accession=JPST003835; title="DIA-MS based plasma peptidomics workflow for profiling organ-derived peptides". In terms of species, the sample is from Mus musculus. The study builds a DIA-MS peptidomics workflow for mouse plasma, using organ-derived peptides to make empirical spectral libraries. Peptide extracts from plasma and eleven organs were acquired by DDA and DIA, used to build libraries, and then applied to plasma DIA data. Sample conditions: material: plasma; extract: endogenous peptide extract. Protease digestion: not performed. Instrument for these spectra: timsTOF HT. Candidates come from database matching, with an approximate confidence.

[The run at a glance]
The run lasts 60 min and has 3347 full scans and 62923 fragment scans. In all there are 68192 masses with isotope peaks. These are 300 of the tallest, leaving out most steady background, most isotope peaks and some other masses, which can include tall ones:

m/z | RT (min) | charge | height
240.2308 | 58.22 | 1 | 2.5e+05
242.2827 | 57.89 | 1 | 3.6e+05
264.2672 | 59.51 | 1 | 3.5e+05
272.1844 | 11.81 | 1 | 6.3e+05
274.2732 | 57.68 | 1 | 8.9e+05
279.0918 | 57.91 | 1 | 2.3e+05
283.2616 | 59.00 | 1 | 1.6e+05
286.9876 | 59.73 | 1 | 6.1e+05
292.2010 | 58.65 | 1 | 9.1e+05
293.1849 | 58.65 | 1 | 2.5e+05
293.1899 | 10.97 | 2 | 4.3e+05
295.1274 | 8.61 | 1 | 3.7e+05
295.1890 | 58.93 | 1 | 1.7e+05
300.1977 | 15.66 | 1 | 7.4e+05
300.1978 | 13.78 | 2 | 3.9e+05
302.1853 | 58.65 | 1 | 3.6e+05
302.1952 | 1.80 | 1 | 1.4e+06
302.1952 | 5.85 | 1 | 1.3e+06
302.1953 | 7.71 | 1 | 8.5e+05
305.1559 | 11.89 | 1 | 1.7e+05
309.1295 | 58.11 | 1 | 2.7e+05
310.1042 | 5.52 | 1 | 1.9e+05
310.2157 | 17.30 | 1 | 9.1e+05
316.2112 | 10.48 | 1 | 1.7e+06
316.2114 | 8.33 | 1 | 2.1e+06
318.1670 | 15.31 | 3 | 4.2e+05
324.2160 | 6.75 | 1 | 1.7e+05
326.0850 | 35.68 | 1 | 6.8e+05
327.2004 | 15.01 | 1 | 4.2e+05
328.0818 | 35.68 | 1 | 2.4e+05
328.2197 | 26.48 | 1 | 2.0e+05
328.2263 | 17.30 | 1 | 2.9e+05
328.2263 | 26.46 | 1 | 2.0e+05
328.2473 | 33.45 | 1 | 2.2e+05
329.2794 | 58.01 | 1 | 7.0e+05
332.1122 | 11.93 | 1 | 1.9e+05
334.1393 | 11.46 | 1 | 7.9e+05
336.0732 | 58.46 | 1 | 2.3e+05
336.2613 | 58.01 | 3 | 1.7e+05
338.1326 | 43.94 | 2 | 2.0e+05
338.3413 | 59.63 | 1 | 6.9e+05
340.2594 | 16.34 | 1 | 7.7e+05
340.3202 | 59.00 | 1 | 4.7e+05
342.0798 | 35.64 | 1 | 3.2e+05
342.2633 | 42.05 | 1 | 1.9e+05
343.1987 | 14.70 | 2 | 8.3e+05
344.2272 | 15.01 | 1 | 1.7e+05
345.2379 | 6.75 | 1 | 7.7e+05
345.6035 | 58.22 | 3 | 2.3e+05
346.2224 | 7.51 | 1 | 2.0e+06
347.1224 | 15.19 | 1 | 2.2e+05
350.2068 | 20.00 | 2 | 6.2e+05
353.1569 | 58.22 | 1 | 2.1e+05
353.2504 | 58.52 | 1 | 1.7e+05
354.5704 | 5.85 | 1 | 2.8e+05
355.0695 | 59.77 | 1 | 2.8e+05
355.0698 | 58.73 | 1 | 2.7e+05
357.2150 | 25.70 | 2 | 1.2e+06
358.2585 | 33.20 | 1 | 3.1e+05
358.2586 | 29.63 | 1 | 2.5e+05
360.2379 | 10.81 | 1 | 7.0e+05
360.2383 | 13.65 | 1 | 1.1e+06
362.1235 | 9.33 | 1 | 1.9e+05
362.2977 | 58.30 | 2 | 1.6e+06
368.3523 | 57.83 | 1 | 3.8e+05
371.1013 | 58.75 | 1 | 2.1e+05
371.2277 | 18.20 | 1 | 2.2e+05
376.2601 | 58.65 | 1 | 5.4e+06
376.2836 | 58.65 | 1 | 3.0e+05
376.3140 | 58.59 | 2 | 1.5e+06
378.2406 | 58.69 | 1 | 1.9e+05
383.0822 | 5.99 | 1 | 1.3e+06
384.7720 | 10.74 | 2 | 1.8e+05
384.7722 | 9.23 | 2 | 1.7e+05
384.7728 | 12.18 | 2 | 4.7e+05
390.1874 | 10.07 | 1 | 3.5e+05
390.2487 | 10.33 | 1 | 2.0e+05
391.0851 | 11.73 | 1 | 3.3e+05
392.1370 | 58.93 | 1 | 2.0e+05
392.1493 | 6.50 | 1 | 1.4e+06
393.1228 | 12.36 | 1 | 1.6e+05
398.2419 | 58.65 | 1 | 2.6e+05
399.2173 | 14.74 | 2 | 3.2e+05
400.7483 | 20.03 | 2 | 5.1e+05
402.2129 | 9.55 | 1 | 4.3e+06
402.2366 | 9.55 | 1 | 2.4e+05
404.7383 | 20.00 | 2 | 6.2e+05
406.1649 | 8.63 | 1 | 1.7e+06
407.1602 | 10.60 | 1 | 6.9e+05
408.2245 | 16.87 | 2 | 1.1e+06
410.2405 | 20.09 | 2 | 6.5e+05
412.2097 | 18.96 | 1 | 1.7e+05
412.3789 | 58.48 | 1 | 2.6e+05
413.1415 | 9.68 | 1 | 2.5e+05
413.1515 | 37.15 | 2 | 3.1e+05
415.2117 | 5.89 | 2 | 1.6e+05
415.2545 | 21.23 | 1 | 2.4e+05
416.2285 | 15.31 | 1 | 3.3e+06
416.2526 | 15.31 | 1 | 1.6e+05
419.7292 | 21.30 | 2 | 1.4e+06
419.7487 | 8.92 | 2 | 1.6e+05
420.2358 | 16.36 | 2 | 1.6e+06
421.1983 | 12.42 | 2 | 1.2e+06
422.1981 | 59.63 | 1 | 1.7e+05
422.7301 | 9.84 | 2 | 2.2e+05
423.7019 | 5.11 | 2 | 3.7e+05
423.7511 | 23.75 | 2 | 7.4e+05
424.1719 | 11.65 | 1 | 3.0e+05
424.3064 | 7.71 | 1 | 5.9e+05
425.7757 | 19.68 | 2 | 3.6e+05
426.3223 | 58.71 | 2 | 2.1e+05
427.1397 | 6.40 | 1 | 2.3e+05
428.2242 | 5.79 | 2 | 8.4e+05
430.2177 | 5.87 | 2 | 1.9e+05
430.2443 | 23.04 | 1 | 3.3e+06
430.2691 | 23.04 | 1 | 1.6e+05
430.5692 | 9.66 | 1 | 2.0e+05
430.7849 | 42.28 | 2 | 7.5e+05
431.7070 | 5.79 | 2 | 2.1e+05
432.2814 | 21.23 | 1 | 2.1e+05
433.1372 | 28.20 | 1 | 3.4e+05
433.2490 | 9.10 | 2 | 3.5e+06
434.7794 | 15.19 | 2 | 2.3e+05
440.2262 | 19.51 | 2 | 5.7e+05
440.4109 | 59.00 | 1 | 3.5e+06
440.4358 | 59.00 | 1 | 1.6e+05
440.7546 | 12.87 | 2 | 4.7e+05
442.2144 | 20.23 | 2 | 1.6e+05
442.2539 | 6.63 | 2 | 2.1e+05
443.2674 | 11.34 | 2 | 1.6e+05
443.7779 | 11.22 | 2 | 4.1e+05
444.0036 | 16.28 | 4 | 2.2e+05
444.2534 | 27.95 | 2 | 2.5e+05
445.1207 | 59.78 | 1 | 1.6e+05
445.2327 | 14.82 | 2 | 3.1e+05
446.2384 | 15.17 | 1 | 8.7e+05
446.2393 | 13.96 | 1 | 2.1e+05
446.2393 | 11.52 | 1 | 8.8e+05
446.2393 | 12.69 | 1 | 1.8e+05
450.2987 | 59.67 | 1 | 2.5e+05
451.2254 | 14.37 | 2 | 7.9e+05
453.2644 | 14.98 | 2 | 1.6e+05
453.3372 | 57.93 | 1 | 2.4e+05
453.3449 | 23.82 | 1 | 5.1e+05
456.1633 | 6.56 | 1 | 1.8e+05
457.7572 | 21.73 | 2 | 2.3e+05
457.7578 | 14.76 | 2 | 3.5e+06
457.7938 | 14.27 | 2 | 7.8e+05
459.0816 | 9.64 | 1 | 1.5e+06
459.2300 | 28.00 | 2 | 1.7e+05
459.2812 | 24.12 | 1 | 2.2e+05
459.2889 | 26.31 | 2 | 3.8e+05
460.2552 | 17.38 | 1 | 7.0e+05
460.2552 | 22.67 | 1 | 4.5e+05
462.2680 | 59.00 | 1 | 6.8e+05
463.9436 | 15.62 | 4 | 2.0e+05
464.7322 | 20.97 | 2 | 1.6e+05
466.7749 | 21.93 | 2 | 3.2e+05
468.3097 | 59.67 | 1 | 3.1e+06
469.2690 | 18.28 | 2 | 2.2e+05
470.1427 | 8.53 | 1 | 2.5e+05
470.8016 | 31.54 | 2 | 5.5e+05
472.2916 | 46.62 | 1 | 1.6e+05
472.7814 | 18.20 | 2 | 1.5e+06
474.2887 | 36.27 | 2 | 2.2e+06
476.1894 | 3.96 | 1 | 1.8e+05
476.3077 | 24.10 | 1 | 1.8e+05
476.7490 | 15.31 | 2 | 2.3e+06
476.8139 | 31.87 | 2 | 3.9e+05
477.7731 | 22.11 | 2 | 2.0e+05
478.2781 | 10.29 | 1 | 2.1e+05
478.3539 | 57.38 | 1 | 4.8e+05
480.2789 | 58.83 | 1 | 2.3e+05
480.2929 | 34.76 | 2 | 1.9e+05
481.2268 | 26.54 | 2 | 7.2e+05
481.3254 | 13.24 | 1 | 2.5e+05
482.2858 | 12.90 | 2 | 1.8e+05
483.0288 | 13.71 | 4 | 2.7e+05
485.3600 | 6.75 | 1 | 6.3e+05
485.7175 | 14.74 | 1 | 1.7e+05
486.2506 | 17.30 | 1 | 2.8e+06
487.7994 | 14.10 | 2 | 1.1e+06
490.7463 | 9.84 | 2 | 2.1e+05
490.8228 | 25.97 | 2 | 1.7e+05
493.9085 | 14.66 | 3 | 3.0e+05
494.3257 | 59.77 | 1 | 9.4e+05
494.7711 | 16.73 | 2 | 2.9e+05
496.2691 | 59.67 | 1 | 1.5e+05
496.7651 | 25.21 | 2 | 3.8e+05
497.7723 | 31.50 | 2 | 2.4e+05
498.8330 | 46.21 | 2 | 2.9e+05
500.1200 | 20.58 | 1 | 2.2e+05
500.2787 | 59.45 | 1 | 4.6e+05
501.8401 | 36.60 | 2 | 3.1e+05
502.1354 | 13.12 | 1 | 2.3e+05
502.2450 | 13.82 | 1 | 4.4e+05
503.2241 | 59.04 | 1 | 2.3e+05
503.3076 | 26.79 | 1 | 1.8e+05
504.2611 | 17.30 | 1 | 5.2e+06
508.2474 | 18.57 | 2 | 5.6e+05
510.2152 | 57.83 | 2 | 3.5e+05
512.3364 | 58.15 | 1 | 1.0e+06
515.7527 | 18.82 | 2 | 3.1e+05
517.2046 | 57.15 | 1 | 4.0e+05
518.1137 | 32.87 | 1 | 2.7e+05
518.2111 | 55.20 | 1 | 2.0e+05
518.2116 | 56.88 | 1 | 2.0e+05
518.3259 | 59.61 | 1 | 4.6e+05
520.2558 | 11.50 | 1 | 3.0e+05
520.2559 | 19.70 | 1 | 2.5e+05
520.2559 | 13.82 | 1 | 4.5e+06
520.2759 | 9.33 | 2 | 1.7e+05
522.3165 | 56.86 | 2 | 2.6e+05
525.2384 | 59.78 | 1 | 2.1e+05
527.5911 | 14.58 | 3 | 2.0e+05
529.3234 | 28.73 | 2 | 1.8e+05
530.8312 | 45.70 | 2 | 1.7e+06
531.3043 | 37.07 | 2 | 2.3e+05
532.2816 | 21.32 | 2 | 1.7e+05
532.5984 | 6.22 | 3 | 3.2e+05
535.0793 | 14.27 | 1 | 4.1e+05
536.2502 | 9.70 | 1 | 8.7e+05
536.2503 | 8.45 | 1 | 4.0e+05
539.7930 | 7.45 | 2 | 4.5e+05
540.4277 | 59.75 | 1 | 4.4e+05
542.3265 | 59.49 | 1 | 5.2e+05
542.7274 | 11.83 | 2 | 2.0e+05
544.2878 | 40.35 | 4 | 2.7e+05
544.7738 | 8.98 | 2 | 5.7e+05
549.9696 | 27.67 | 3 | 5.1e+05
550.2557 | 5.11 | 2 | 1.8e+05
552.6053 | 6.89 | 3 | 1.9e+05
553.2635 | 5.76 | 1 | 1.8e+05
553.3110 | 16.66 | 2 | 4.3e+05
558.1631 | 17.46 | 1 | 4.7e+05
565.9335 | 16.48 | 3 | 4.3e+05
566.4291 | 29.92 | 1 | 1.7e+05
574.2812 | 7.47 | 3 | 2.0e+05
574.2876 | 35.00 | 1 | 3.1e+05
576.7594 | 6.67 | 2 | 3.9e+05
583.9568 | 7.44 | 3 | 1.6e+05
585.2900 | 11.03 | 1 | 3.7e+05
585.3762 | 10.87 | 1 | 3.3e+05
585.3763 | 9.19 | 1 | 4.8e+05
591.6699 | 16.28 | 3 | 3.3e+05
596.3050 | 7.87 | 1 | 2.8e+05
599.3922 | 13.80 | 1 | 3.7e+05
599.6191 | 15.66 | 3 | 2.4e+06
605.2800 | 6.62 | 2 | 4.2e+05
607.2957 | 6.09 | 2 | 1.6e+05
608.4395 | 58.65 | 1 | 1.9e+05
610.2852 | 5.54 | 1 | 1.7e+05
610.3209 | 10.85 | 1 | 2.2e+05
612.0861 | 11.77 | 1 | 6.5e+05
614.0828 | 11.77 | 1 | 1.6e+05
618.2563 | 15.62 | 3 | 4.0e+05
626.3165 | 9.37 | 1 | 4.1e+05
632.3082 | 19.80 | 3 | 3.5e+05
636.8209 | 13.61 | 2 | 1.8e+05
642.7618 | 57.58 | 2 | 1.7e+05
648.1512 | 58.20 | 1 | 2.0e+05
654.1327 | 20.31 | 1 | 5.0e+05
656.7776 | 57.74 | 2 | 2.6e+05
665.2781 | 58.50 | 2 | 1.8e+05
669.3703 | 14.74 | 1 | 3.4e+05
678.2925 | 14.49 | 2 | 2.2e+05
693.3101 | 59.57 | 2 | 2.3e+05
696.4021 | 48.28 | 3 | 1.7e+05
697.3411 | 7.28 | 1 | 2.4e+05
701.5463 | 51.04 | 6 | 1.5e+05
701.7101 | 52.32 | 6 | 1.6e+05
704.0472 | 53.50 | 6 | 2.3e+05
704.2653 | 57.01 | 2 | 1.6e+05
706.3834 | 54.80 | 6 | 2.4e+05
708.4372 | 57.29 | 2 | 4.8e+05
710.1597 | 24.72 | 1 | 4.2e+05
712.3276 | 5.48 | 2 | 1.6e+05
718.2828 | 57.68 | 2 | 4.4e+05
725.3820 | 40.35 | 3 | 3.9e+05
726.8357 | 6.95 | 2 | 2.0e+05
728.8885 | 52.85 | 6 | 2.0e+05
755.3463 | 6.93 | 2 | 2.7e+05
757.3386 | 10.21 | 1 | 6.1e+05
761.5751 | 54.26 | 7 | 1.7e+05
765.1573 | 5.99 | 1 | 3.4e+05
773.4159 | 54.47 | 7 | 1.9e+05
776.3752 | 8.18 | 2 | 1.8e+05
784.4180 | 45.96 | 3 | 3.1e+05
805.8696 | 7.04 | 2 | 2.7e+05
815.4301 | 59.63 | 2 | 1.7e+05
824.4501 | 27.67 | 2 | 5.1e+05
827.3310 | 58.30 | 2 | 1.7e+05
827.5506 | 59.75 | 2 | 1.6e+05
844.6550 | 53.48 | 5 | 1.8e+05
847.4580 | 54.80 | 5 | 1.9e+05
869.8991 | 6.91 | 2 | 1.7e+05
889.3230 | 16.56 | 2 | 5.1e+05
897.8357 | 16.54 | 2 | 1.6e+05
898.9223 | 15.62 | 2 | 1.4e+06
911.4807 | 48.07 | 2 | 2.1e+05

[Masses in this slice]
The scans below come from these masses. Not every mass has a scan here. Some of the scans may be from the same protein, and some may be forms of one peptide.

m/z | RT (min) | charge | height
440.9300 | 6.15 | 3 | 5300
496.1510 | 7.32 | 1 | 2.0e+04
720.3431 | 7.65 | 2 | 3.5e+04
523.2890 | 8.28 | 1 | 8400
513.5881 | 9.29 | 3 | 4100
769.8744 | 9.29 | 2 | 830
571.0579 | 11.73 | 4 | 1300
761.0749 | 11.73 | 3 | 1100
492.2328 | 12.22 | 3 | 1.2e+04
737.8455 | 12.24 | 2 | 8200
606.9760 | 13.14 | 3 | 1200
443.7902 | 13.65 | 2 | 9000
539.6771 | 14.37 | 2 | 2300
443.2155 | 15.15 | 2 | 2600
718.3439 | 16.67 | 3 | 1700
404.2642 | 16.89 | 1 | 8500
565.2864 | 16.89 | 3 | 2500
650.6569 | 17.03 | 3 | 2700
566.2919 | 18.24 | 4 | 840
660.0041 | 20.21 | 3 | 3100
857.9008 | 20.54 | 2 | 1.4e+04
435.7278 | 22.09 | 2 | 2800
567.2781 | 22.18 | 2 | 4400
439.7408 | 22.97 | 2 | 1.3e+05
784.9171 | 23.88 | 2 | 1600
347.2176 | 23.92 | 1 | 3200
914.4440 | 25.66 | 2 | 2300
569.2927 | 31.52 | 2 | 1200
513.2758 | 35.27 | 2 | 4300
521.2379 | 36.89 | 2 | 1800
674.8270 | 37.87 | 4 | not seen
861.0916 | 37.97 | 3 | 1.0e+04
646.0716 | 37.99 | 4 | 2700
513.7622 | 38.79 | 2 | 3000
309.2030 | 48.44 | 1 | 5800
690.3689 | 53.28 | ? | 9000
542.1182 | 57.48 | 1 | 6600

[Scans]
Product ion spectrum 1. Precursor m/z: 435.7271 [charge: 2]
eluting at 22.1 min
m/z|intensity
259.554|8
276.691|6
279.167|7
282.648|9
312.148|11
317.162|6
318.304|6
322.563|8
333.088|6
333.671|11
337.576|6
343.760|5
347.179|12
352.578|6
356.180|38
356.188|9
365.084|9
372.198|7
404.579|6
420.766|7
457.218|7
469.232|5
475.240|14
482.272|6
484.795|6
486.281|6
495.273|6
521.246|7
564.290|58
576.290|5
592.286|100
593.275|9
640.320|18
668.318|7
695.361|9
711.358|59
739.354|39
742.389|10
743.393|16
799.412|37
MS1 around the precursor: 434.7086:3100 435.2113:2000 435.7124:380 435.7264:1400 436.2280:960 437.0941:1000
Possible identities:
1) AGSRGYFL, probability 99%
Source protein: Serine--tRNA ligase, cytoplasmic (Sars1, P26638)
What each peak is:
y2	279.167
b4	372.198
a6	564.290
b6	592.286
a7	711.358
b7	739.354
y6	742.389
y7	799.412

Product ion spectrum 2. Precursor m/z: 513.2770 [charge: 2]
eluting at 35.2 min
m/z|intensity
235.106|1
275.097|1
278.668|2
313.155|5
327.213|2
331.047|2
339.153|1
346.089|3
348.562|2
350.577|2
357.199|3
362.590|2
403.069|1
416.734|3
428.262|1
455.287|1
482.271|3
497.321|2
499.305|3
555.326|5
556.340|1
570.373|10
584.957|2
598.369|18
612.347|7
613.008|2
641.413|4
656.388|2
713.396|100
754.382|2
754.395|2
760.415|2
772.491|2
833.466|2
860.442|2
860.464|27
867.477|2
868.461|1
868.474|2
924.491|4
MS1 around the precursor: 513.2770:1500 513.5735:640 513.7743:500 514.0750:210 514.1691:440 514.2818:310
Possible identities:
1) TGIRAVDFF, probability 99%
Source protein: SEC24 homolog C, COPII coat complex component (Sec24c, G3X972)
What each peak is:
y2	313.155
internal GIR	327.213
b7++	357.199
b4	428.262
b5-NH3	482.271
b5	499.305
a6	570.373
b6	598.369
b7	713.396
y6	754.382
b8	860.464
y7	867.477
y8	924.491

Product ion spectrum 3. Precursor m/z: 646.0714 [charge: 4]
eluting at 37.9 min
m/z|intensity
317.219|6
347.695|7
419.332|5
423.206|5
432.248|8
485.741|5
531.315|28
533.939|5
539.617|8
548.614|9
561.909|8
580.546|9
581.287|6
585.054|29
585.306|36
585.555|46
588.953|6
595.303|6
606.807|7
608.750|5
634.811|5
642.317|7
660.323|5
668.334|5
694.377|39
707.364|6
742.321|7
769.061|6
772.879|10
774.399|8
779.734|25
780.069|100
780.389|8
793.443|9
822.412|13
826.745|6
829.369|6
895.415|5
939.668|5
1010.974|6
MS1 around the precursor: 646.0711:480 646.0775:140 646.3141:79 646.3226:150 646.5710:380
Possible identities:
1) DEPQSQWDKVKDFANVYVDAVK, probability 90%
Source protein: Apolipoprotein A-I (Apoa1, Q00623)
What each peak is:
y3	317.219
y6++	347.695
y4	432.248
y5	531.315
y20++++	585.054
y20++++ iso1	585.306
y20++++ iso2	585.555
y6	694.377
internal PQSQWD	742.321
y20+++	779.734
y7	793.443
b14-NH3++	829.369

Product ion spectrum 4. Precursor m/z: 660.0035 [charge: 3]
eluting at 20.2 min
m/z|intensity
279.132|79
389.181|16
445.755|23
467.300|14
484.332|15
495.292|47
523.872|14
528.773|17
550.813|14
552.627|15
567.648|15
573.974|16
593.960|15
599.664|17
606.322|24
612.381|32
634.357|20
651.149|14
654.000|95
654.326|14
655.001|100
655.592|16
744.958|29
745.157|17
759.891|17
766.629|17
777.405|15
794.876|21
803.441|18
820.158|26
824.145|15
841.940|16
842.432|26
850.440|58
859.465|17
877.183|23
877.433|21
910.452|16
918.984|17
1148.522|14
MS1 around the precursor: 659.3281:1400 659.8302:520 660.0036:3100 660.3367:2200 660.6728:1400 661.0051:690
Possible identities:
1) EMNKDLEEVKQKVQPY, probability 90%
Source protein: Apolipoprotein A-I (Apoa1, Q00623)
What each peak is:
y2	279.132
y3-H2O	389.181
y7++	445.755
y8++	495.292
y9-H2O++	550.813
y5	634.357
p-H2O+++	654.000
p-NH3+++	654.326
b13-H2O++	777.405
b14-NH3++	841.940
b14++	850.440
y14++	859.465

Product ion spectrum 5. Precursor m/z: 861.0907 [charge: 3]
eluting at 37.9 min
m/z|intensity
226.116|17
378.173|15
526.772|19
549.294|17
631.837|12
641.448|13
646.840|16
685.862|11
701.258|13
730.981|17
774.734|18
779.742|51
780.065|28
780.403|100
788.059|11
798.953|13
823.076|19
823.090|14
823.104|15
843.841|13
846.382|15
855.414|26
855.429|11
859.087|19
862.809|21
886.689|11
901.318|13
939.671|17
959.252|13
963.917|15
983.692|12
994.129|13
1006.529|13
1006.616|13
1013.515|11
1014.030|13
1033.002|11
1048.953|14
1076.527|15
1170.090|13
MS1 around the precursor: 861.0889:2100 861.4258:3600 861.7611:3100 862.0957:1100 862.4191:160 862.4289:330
Possible identities:
1) DEPQSQWDKVKDFANVYVDAVK, probability 60%
Source protein: Apolipoprotein A-I (Apoa1, Q00623), if the peptide is right
What each peak is:
p-NH3+++	855.414

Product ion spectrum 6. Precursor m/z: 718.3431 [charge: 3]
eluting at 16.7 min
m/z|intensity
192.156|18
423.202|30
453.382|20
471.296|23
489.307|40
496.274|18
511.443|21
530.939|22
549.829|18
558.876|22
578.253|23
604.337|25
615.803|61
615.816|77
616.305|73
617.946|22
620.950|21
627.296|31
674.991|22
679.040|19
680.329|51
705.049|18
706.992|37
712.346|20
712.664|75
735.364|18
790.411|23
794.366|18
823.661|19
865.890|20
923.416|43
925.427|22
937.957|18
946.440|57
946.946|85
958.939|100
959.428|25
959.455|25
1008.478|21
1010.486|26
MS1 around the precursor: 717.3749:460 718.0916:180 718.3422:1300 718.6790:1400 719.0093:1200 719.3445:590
Possible identities:
1) HVWQQDEPQSQWDKVKD, probability 99%
Source protein: Apolipoprotein A-I (Apoa1, Q00623)
What each peak is:
y4-H2O	471.296
y4	489.307
y5	604.337
y10++	615.816
y11++	680.329
p-H2O+++	712.346
p-NH3+++	712.664
y6	790.411
b6	794.366
y14++	865.890
b7	923.416
b15++	946.440
b15++ iso1	946.946
y15++	958.939
y16++	1008.478
b16++	1010.486

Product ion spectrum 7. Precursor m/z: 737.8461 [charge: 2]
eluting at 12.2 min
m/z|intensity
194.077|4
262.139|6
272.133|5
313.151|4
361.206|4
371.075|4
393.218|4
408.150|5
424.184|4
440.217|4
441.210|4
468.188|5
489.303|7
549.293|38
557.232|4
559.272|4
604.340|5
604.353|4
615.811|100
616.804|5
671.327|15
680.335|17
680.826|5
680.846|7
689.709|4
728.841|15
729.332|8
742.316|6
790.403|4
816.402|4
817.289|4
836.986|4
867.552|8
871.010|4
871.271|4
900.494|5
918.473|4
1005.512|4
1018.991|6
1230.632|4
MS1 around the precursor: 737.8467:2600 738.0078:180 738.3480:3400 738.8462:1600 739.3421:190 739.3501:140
Compared with scan 6, the neutral mass is about 678.33 Da lighter. Recurring here: that scan's y4, y5, y6, y10++ and y11++. Shifted by that mass, divided by the ion's charge: that scan's b16++ to 671.327 (b11++ here).
Possible identities:
1) DEPQSQWDKVKD, probability 99%
Source protein: Apolipoprotein A-I (Apoa1, Q00623)
What each peak is:
y2	262.139
internal PQS	313.151
y3	361.206
internal PQSQ	441.210
y4	489.303
y5	604.340
y10++	615.811
b11++	671.327
y11++	680.335
p-H2O++	728.841
p-NH3++	729.332
internal PQSQWD	742.316
y6	790.403
y7	918.473
y8	1005.512
y10	1230.632

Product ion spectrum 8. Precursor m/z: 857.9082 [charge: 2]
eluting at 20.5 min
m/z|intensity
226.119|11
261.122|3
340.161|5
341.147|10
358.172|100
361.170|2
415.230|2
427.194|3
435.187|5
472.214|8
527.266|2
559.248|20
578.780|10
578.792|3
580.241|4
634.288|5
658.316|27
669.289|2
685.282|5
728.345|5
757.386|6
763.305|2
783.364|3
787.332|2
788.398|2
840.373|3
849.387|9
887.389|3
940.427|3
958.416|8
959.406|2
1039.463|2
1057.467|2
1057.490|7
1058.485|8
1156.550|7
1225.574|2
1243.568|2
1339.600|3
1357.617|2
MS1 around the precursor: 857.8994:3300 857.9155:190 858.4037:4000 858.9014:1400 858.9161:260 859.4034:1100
Possible identities:
1) SPYSYSTTAVVSNPQN, probability 90%
Source protein: Transthyretin (Ttr, P07309)
What each peak is:
internal PQ	226.119
y2	261.122
y3-H2O	340.161
y3-NH3	341.147
y3	358.172
internal STTA	361.170
internal SNPQ	427.194
b4	435.187
y4	472.214
y5	559.248
b5-H2O	580.241
y6	658.316
b6	685.282
y7	757.386
p-NH3++	849.387
b8	887.389
b9	958.416
b10-H2O	1039.463
b10	1057.490
b10 iso1	1058.485
b11	1156.550
b12-H2O	1225.574
b12	1243.568
b13-H2O	1339.600
b13	1357.617

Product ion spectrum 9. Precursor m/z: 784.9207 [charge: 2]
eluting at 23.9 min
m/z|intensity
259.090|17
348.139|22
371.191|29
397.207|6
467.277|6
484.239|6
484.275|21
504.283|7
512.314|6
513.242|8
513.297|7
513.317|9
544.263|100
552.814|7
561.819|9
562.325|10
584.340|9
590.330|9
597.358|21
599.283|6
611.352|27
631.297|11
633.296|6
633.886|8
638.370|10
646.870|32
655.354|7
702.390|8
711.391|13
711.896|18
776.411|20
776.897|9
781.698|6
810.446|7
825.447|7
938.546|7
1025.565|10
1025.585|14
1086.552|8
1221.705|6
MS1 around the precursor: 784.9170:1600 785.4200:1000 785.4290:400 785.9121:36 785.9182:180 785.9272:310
Possible identities:
1) LQELQGRLSPVAEE, probability 99%
Source protein: Apolipoprotein A-I (Apoa1, Q00623)
What each peak is:
y2-H2O	259.090
y3	348.139
b3	371.191
internal PVAE	397.207
b4	484.275
b9-H2O++	504.283
b9++	513.297
y5	544.263
b10-H2O++	552.814
b10++	561.819
b10++ iso1	562.325
b11++	611.352
y6	631.297
b12++	646.870
y12-H2O++	655.354
b13-H2O++	702.390
b13++	711.391
b13++ iso1	711.896
p-NH3++	776.411
b7	825.447
b8	938.546
b9	1025.565
b11	1221.705

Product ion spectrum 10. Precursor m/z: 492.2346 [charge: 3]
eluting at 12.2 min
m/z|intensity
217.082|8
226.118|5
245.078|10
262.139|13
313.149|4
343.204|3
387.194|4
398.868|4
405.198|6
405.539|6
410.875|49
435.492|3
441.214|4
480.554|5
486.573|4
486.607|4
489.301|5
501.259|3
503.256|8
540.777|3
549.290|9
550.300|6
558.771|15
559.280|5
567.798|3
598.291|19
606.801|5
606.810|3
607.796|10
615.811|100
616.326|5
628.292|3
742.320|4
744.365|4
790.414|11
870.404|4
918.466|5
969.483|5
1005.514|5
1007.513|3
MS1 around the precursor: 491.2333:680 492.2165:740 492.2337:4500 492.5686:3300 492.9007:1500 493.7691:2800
Same neutral mass as scan 7, at another charge and at about the same time. The peaks in common include scan 7's y2, y4, y6, y7, y8 and y10++.
Possible identities:
1) DEPQSQWDKVKD, probability 99%
Source protein: Apolipoprotein A-I (Apoa1, Q00623)
What each peak is:
a2	217.082
internal PQ	226.118
b2	245.078
y2	262.139
y3-H2O	343.204
y6-NH3++	387.194
y10+++	410.875
internal PQSQ	441.214
y4	489.301
y8++	503.256
y9-NH3++	558.771
y10-H2O++	606.801
y10++	615.811
internal PQSQWD	742.320
y6	790.414
y7	918.466
y8	1005.514

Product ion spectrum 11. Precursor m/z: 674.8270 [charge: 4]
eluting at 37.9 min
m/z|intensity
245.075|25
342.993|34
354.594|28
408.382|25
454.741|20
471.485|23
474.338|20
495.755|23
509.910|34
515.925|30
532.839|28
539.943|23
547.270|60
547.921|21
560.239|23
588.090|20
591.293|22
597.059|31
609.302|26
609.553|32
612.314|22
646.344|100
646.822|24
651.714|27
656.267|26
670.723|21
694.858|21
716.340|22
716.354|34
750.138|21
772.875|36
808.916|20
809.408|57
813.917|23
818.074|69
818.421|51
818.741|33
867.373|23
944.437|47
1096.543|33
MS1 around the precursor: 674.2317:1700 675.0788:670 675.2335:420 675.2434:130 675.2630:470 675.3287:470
Relative to scan 3, this peptide measures about 115.02 Da heavier. Shifted by that mass, divided by the ion's charge: that scan's y4 to 547.270 (y5 here), y5 to 646.344 (y6 here), y6 to 809.408 (y7 here), y20+++ to 818.074 (y21+++ here).
Possible identities:
1) DEPQSQWDKVKDFANVYVDAVKD, probability 60%
Source protein: Apolipoprotein A-I (Apoa1, Q00623), if the peptide is right
What each peak is:
b2	245.075
y8++	454.741
y5	547.270
y6	646.344
y7	809.408
y21+++	818.074
b16++	944.437

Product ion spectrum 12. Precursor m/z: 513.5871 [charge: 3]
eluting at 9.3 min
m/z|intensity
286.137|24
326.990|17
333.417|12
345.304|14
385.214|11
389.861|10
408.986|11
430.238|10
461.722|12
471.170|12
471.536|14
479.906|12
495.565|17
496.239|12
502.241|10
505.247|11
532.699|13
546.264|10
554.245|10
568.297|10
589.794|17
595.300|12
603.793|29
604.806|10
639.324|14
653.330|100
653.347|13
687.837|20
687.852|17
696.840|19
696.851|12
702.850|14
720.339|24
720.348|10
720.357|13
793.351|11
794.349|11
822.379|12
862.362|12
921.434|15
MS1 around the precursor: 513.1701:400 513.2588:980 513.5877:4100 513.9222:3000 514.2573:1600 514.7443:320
Possible identities:
1) VDAVKDSGRDYVSQ, probability 99%
Source protein: Apolipoprotein A-I (Apoa1, Q00623)
What each peak is:
b3	286.137
b4	385.214
y4	496.239
b11++	603.793
b12++	653.330
b13-H2O++	687.837
b13++	696.840
y13++	720.339

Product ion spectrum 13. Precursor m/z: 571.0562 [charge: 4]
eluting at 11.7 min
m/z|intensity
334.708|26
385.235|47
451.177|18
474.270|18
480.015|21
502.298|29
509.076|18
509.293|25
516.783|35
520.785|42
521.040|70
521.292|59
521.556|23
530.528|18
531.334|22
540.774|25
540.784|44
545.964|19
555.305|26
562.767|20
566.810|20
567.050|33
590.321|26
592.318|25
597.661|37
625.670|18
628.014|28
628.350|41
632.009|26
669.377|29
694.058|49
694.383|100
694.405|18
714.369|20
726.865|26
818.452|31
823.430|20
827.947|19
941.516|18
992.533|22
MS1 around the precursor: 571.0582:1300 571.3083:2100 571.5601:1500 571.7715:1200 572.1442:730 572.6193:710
Possible identities:
1) SNPTLNEYHTRAKTHLKTLG, probability 90%
Source protein: Apolipoprotein A-I (Apoa1, Q00623)
What each peak is:
y6++	334.708
y7++	385.235
y13+++	509.293
y18++++	520.785
y18++++ iso1	521.040
y18++++ iso2	521.292
p-NH3++++	566.810
y15+++	590.321
y16+++	628.014
y16+++ iso1	628.350
y18+++	694.058
y14++	827.947
y16++	941.516

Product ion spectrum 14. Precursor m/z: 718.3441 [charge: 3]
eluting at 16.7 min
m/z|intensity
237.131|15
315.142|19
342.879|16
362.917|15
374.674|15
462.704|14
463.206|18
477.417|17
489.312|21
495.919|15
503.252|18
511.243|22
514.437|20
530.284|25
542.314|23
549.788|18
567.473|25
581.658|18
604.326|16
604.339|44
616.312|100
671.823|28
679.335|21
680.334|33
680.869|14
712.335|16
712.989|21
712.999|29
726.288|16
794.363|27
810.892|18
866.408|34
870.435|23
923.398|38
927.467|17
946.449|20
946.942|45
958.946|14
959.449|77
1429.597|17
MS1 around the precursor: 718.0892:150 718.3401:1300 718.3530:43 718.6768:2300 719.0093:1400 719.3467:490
Same precursor as scan 6 and at about the same time. The peaks in common include scan 6's b6, b7, b15++, y4, y5, y11++ and y15++.
Possible identities:
1) HVWQQDEPQSQWDKVKD, probability 99%
Source protein: Apolipoprotein A-I (Apoa1, Q00623)
What each peak is:
b2	237.131
y4	489.312
y8++	503.252
y5	604.326
y11-NH3++	671.823
b5	679.335
y11++	680.334
p-H2O+++	712.335
b6	794.363
b7	923.398
b15++	946.449
y15++	958.946

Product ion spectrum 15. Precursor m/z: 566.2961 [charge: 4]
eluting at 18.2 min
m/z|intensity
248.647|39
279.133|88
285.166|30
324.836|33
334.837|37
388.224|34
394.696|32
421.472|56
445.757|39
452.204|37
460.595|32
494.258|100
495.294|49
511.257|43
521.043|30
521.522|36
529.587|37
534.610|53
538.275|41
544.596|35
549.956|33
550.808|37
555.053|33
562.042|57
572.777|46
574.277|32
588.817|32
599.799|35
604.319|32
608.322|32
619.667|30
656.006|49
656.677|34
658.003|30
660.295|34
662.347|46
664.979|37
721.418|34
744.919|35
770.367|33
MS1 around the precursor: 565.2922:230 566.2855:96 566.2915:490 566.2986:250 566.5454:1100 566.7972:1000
Relative to scan 4, this peptide measures about 284.17 Da heavier. Recurring here: scan 4's y2, y7++ and y8++.
Possible identities:
1) RQEMNKDLEEVKQKVQPY, probability 90%
Source protein: Apolipoprotein A-I (Apoa1, Q00623)
What each peak is:
y2	279.133
b2	285.166
y7++	445.757
y8++	495.294
y9-H2O++	550.808
b9++	572.777

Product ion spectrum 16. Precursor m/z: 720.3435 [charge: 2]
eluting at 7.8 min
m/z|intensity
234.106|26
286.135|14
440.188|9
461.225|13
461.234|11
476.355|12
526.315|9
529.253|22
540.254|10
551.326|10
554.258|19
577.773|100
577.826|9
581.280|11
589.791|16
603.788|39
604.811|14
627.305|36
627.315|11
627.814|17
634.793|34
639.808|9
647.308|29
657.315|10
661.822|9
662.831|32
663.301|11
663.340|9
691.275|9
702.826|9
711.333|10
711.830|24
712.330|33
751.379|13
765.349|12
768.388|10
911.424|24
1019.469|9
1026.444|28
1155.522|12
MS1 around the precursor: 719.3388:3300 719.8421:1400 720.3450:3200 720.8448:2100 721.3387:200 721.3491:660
Relative to scan 12, the neutral mass is about 99.07 Da lighter. Shifted by that mass, divided by the ion's charge: scan 12's b11++ to 554.258 (b10++ here), b12++ to 603.788 (b11++ here), b13++ to 647.308 (b12++ here).
Possible identities:
1) DAVKDSGRDYVSQ, probability 99%
Source protein: Apolipoprotein A-I (Apoa1, Q00623)
What each peak is:
y2	234.106
b3	286.135
b5	529.253
b10++	554.258
y10++	577.773
b11++	603.788
y11++	627.305
b12++	647.308
y12++	662.831
p-H2O++	711.333
p-NH3++	711.830
p-NH3++ iso1	712.330
y8	911.424
y9	1026.444

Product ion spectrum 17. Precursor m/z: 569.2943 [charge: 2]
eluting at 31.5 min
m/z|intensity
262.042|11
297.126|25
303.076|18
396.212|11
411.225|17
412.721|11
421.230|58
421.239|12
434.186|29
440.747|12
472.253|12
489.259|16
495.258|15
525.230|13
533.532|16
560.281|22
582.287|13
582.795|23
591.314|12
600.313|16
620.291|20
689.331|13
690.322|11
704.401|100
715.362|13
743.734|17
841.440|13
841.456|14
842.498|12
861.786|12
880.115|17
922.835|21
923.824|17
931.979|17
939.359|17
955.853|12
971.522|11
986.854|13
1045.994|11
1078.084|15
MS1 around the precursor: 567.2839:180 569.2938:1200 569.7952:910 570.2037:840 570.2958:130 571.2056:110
Possible identities:
1) KGLEYLHFM, probability 90%
Source protein: Serine/threonine-protein kinase 3 (Stk3, Q9JI10) (or a close relative)
What each peak is:
y2	297.126
b4-NH3	411.225
b7-NH3++	412.721
b7++	421.230
y3	434.186
p-H2O++	560.281
b5	591.314
b6	704.401
b7	841.456

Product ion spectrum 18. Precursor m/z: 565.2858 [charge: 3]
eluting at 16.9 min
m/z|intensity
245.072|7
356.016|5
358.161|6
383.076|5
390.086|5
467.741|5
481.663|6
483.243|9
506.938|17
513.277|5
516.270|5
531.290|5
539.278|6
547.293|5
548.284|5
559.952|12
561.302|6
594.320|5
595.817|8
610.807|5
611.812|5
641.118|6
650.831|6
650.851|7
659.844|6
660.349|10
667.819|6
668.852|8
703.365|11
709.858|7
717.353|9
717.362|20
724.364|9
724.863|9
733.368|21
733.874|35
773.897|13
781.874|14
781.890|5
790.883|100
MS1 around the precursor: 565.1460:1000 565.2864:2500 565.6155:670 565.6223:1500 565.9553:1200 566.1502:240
Possible identities:
1) LDEFQKKWKEDVE, probability 99%
Source protein: Apolipoprotein A-I (Apoa1, Q00623)
What each peak is:
b3	358.161
y8++	531.290
y10-H2O++	659.844
y10++	668.852
b11++	724.364
y11-NH3++	724.863
y11++	733.368
y11++ iso1	733.874
b12++	773.897
y12-H2O++	781.874
y12++	790.883

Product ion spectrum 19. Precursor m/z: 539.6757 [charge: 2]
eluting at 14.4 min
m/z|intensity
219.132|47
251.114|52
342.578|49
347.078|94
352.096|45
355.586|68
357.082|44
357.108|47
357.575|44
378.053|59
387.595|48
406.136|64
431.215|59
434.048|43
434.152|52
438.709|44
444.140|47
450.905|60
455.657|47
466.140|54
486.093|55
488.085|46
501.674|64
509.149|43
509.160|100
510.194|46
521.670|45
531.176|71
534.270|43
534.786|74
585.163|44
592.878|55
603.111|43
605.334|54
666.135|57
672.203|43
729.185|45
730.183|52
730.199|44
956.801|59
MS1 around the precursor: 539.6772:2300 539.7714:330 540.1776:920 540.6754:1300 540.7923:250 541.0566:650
Possible identities: none found

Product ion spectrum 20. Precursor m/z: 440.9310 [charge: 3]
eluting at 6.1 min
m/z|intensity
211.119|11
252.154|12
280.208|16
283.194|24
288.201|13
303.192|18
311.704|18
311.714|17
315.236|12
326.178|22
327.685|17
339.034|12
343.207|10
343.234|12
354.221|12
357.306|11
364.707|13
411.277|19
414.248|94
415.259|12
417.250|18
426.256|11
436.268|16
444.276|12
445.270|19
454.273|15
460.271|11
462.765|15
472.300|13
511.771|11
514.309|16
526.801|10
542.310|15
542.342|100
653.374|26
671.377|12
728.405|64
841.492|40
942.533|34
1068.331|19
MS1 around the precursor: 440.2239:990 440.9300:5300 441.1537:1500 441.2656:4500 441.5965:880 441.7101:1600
Possible identities:
1) HLKTLGEKARPA, probability 99%
Source protein: Apolipoprotein A-I (Apoa1, Q00623)
What each peak is:
y3-NH3	326.178
y6-NH3++	327.685
y3	343.207
internal LKT	343.234
y7++	364.707
y4	414.248
b8-H2O++	445.270
b8++	454.273
y9-H2O++	462.765
y5	542.342
y6-H2O	653.374
y6	671.377
y7	728.405
y8	841.492
y9	942.533

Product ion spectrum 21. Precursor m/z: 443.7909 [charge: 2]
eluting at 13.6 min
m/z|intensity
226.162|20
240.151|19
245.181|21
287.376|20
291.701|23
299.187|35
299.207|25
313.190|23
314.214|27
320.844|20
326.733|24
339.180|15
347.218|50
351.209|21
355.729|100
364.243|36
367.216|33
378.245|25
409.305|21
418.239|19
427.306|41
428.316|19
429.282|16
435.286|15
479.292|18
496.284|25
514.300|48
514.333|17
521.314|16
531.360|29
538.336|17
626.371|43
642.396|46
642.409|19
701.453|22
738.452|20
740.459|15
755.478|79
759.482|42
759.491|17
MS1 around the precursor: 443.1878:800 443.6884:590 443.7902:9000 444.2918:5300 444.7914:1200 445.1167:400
Possible identities:
1) KGLKSQLI, probability 99%
Source protein: Cell division cycle and apoptosis regulator protein 1 (Ccar1, Q8CH18)
What each peak is:
b3	299.207
b6-NH3++	313.190
b7++	378.245
b4	427.306
b5	514.333
b6	642.396
y6	701.453
b7-NH3	738.452
y7-H2O	740.459
b7	755.478

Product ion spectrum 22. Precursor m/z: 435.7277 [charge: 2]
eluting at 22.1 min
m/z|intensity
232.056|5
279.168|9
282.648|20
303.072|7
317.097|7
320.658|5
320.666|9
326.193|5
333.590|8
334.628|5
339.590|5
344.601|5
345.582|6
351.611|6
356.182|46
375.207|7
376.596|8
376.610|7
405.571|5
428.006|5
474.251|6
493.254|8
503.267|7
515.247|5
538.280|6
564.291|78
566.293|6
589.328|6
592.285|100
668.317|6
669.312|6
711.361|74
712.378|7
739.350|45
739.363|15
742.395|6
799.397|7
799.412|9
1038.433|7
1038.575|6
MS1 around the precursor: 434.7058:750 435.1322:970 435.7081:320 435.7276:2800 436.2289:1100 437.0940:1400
The same precursor as scan 1 and at about the same time. Shared peaks include scan 1's b6, b7, y2, y6 and y7.
Possible identities:
1) AGSRGYFL, probability 95%
Source protein: Serine--tRNA ligase, cytoplasmic (Sars1, P26638)
What each peak is:
y2	279.168
a6	564.291
b6	592.285
a7	711.361
b7	739.350
y6	742.395
y7	799.412

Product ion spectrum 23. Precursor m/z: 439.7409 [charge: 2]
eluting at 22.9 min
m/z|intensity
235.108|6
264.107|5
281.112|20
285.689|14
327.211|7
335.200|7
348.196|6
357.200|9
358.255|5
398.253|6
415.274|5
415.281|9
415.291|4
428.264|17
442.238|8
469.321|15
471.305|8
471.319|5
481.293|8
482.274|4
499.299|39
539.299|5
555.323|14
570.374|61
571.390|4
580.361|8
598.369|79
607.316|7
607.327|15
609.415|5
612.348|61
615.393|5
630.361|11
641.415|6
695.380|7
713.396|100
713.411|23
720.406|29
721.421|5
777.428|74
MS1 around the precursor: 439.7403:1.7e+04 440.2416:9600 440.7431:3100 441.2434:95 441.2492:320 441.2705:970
Compared with scan 2, this peptide measures about 147.07 Da lighter. Shared peaks include that scan's b4, b5, b6, b7 and b7++. Shifted by that mass: that scan's y6 to 607.316 (y5 here), y7 to 720.406 (y6 here), y8 to 777.428 (y7 here).
Possible identities:
1) TGIRAVDF, probability 99%
Source protein: SEC24 homolog C, COPII coat complex component (Sec24c, G3X972)
What each peak is:
y2	281.112
b7-H2O++	348.196
b7++	357.200
internal GIRA	398.253
b4	428.264
a5	471.305
b5-H2O	481.293
b5-NH3	482.274
b5	499.299
a6	570.374
b6-H2O	580.361
b6	598.369
y5	607.316
b7-H2O	695.380
b7	713.396
y6	720.406
y7	777.428

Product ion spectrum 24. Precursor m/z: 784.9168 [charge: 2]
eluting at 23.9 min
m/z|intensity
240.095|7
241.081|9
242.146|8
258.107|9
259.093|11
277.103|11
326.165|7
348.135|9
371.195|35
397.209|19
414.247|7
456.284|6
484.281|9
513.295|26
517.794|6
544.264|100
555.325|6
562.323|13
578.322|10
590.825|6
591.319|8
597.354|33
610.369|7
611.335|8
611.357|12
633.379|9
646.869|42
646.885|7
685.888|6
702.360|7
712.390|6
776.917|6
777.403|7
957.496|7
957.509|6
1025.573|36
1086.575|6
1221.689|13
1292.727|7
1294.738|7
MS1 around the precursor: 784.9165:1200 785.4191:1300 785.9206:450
Same precursor as scan 9 and at about the same time. The peaks in common include that scan's b4, b9, b9++, b11, b11++, b12++, y3 and y5.
Possible identities:
1) LQELQGRLSPVAEE, probability 99%
Source protein: Apolipoprotein A-I (Apoa1, Q00623)
What each peak is:
b2	242.146
internal QE	258.107
y2-H2O	259.093
y2	277.103
y3	348.135
b3	371.195
internal PVAE	397.209
internal GRLS	414.247
a4	456.284
b4	484.281
b9++	513.295
y5	544.264
y11-H2O++	590.825
y11-NH3++	591.319
b11++	611.357
b12++	646.869
y9	957.496
b9	1025.573
b11	1221.689
b12	1292.727

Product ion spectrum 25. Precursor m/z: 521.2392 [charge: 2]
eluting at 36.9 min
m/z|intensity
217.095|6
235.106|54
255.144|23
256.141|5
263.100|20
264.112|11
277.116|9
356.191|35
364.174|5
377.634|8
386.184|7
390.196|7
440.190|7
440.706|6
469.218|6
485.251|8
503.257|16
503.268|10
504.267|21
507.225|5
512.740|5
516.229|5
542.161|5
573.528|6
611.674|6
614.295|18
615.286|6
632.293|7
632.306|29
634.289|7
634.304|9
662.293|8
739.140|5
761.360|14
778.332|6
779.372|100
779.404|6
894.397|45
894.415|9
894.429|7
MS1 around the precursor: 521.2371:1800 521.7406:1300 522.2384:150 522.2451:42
Possible identities:
1) FDFEFTHV, probability 99%
Source protein: Vacuolar protein sorting-associated protein 26B (Vps26b, Q8C0E2)
What each peak is:
a2	235.106
y2	255.144
b2	263.100
internal FE	277.116
y3	356.191
internal FTH	386.184
y6++	390.196
y4-H2O	485.251
y4	503.257
y5-H2O	614.295
y5	632.306
y6-H2O	761.360
y6	779.372
y7	894.397

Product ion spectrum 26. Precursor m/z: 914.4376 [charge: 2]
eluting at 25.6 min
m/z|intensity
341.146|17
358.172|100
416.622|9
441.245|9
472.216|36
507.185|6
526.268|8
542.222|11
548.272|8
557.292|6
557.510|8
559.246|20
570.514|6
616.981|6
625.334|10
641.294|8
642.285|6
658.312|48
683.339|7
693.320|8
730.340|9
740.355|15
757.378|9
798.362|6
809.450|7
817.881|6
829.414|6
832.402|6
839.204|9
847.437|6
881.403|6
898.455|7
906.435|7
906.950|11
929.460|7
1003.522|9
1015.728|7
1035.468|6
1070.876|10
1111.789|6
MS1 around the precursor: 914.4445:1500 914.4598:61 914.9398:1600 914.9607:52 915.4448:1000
Compared with scan 8, this peptide measures about 113.06 Da heavier. The peaks in common include scan 8's y3, y4, y5, y6 and y7.
Possible identities:
1) LSPYSYSTTAVVSNPQN, probability 99%
Source protein: Transthyretin (Ttr, P07309)
What each peak is:
y3-NH3	341.146
y3	358.172
y4	472.216
y5-NH3	542.222
b5	548.272
y5	559.246
y6-NH3	641.294
y6	658.312
b6-H2O	693.320
y7-NH3	740.355
y7	757.378
b7	798.362
b8-H2O	881.403
y9	929.460

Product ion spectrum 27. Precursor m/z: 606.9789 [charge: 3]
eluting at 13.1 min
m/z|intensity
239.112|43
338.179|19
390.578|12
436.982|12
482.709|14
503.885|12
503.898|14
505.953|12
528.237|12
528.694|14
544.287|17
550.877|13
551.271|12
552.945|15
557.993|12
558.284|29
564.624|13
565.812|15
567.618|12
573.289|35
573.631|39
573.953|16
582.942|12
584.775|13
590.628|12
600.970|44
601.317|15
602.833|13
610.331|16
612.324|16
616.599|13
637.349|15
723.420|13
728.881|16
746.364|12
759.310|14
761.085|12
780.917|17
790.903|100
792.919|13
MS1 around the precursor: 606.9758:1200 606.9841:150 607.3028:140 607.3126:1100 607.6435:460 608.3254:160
Possible identities: unidentified

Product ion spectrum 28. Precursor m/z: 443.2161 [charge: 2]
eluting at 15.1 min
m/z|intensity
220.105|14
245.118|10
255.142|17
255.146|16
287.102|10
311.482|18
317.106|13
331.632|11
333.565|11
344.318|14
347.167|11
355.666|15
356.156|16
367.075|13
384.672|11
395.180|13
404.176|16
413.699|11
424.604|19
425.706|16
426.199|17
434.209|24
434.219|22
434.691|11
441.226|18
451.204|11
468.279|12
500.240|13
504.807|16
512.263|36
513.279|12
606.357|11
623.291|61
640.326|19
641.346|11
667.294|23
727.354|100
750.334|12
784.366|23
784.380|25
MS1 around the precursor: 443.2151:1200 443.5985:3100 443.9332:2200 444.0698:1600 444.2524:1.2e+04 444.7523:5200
Possible identities:
1) TGSQAWHV, probability 99%
Source protein: Apolipoprotein A-I (Apoa1, Q00623)
What each peak is:
y2	255.146
y6-NH3++	355.666
b4-H2O	356.156
b7++	384.672
p-H2O++	434.209
y3	441.226
y4	512.263
y5-NH3	623.291
y5	640.326
y6	727.354
b7-H2O	750.334
y7	784.380

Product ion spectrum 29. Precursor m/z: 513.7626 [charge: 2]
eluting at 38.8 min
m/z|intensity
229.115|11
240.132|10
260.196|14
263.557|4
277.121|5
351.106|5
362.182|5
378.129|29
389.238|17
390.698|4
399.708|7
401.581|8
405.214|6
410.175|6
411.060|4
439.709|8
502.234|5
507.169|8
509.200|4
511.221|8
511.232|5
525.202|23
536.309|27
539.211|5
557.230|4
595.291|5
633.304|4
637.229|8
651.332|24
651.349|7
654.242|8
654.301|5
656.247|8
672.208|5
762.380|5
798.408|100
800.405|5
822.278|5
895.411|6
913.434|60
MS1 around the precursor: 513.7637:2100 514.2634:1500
Possible identities:
1) IDFDEFLK, probability 55%
2) LDFDFEKL, probability 35%
The evidence is split between these peptides.
What each peak is under the best match:
b2	229.115
y2	260.196
internal EF	277.121
internal DFD	378.129
y6-H2O++	390.698
y6++	399.708
y4	536.309
internal FDEF	539.211
y5	651.332
y6	798.408
y7-H2O	895.411
y7	913.434

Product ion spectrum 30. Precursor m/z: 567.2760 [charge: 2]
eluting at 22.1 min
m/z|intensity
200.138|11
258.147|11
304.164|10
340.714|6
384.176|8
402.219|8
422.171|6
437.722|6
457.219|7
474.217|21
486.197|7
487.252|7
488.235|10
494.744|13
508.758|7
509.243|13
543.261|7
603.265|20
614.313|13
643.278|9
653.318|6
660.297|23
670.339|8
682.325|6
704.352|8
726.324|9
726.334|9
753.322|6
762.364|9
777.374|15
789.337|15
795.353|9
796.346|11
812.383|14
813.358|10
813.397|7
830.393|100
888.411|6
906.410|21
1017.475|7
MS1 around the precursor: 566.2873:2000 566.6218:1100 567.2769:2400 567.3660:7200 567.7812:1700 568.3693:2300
Possible identities:
1) NLEKETDWV, probability 95%
Source protein: Apolipoprotein A-I (Apoa1, Q00623)
What each peak is:
a2	200.138
y2	304.164
internal KETD	474.217
internal EKET	488.235
b5	614.313
y6	777.374
b7-H2O	812.383
b7-NH3	813.358
b7	830.393
y7-H2O	888.411
y7	906.410

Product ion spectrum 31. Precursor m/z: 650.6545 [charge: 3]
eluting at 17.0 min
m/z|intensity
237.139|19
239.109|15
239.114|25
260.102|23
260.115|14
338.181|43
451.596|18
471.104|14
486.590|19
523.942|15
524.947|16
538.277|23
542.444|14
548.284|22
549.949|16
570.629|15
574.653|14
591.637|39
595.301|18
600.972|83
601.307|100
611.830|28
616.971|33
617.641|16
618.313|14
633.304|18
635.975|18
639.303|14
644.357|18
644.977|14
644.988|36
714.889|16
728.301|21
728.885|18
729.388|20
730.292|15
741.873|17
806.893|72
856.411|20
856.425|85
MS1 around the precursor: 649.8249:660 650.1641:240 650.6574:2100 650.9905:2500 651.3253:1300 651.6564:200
Possible identities:
1) THVDSLRTQLAPHSEQM, probability 90%
Source protein: Apolipoprotein A-I (Apoa1, Q00623)
What each peak is:
b2	239.114
b3	338.181
b11++	611.830
y16+++	616.971
p-NH3+++	644.977
y6	728.301
b13++	728.885
b13++ iso1	729.388
y14++	806.893
y15++	856.425

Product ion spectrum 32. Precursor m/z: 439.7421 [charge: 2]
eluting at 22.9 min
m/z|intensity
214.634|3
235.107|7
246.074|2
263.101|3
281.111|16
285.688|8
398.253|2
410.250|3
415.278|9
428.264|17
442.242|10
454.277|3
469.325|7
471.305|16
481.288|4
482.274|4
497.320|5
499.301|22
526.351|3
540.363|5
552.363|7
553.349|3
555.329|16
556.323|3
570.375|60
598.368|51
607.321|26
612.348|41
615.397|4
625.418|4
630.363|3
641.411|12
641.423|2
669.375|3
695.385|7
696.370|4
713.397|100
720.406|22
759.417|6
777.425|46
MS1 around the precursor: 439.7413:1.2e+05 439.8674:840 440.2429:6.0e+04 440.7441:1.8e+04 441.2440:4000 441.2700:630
The same precursor as scan 23 and at about the same time. The peaks in common include scan 23's b4, b5, b6, b7, y2, y5, y6 and y7.
Possible identities:
1) TGIRAVDF, probability 99%
Source protein: SEC24 homolog C, COPII coat complex component (Sec24c, G3X972)
What each peak is:
b4++	214.634
y2-H2O	263.101
y2	281.111
internal GIRA	398.253
b4-H2O	410.250
b4	428.264
internal RAVD	442.242
a5	471.305
b5-H2O	481.288
b5-NH3	482.274
b5	499.301
a6	570.375
b6	598.368
y5	607.321
b7-H2O	695.385
b7-NH3	696.370
b7	713.397
y6	720.406
y7-H2O	759.417
y7	777.425

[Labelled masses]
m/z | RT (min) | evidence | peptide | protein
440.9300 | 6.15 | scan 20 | HLKTLGEKARPA | Apoa1
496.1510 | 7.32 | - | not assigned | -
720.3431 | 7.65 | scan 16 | DAVKDSGRDYVSQ | Apoa1
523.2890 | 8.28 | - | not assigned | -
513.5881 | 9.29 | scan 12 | VDAVKDSGRDYVSQ | Apoa1
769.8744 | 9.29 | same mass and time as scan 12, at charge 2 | VDAVKDSGRDYVSQ | Apoa1
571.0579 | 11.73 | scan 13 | SNPTLNEYHTRAKTHLKTLG | Apoa1
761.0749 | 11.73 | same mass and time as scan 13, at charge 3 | SNPTLNEYHTRAKTHLKTLG | Apoa1
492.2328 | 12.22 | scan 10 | DEPQSQWDKVKD | Apoa1
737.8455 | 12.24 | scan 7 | DEPQSQWDKVKD | Apoa1
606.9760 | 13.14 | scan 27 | not assigned | -
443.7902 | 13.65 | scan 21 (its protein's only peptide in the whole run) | KGLKSQLI | Ccar1 (rests on one peptide)
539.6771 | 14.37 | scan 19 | not assigned | -
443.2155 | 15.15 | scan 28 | TGSQAWHV | Apoa1
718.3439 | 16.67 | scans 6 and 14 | HVWQQDEPQSQWDKVKD | Apoa1
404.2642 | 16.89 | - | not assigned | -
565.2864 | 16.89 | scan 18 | LDEFQKKWKEDVE | Apoa1
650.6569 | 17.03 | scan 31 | THVDSLRTQLAPHSEQM | Apoa1
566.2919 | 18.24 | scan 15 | RQEMNKDLEEVKQKVQPY | Apoa1
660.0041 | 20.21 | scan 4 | EMNKDLEEVKQKVQPY | Apoa1
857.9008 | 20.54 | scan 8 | SPYSYSTTAVVSNPQN | Ttr
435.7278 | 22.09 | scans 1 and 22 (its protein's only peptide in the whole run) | AGSRGYFL | Sars1 (rests on one peptide)
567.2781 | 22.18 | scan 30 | NLEKETDWV | Apoa1
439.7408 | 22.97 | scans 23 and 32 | TGIRAVDF | Sec24c
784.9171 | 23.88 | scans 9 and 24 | LQELQGRLSPVAEE | Apoa1
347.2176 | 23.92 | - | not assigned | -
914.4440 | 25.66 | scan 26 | LSPYSYSTTAVVSNPQN | Ttr
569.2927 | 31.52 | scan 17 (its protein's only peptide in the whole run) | KGLEYLHFM | Stk3 (or a close relative) (rests on one peptide)
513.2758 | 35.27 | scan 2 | TGIRAVDFF | Sec24c
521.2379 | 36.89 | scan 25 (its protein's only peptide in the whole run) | FDFEFTHV | Vps26b (rests on one peptide)
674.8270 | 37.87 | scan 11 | DEPQSQWDKVKDFANVYVDAVKD (uncertain) | Apoa1, if the peptide is right
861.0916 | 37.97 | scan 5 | DEPQSQWDKVKDFANVYVDAVK (uncertain) | Apoa1, if the peptide is right
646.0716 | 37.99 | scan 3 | DEPQSQWDKVKDFANVYVDAVK | Apoa1
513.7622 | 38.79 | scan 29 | IDFDEFLK (uncertain) | -
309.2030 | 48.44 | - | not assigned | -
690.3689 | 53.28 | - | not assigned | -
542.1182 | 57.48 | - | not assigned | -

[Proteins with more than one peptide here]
- Scans 2, 23 and 32: 2 peptides of SEC24 homolog C, COPII coat complex component (Sec24c, G3X972). These scans cover residues 761-769 of its 1096 residues.
- Scans 3, 4, 6, 7, 9, 10, 12, 13, 14, 15, 16, 18, 20, 24, 28, 30 and 31: 14 peptides of Apolipoprotein A-I (Apoa1, Q00623). These scans cover residues 14-55, 97-136, 157-170, 177-193 and 206-231 of its 264 residues. Scans 5 and 11 may belong here too.
- Scans 8 and 26: 2 peptides of Transthyretin (Ttr, P07309). These scans cover residues 131-147 of its 147 residues.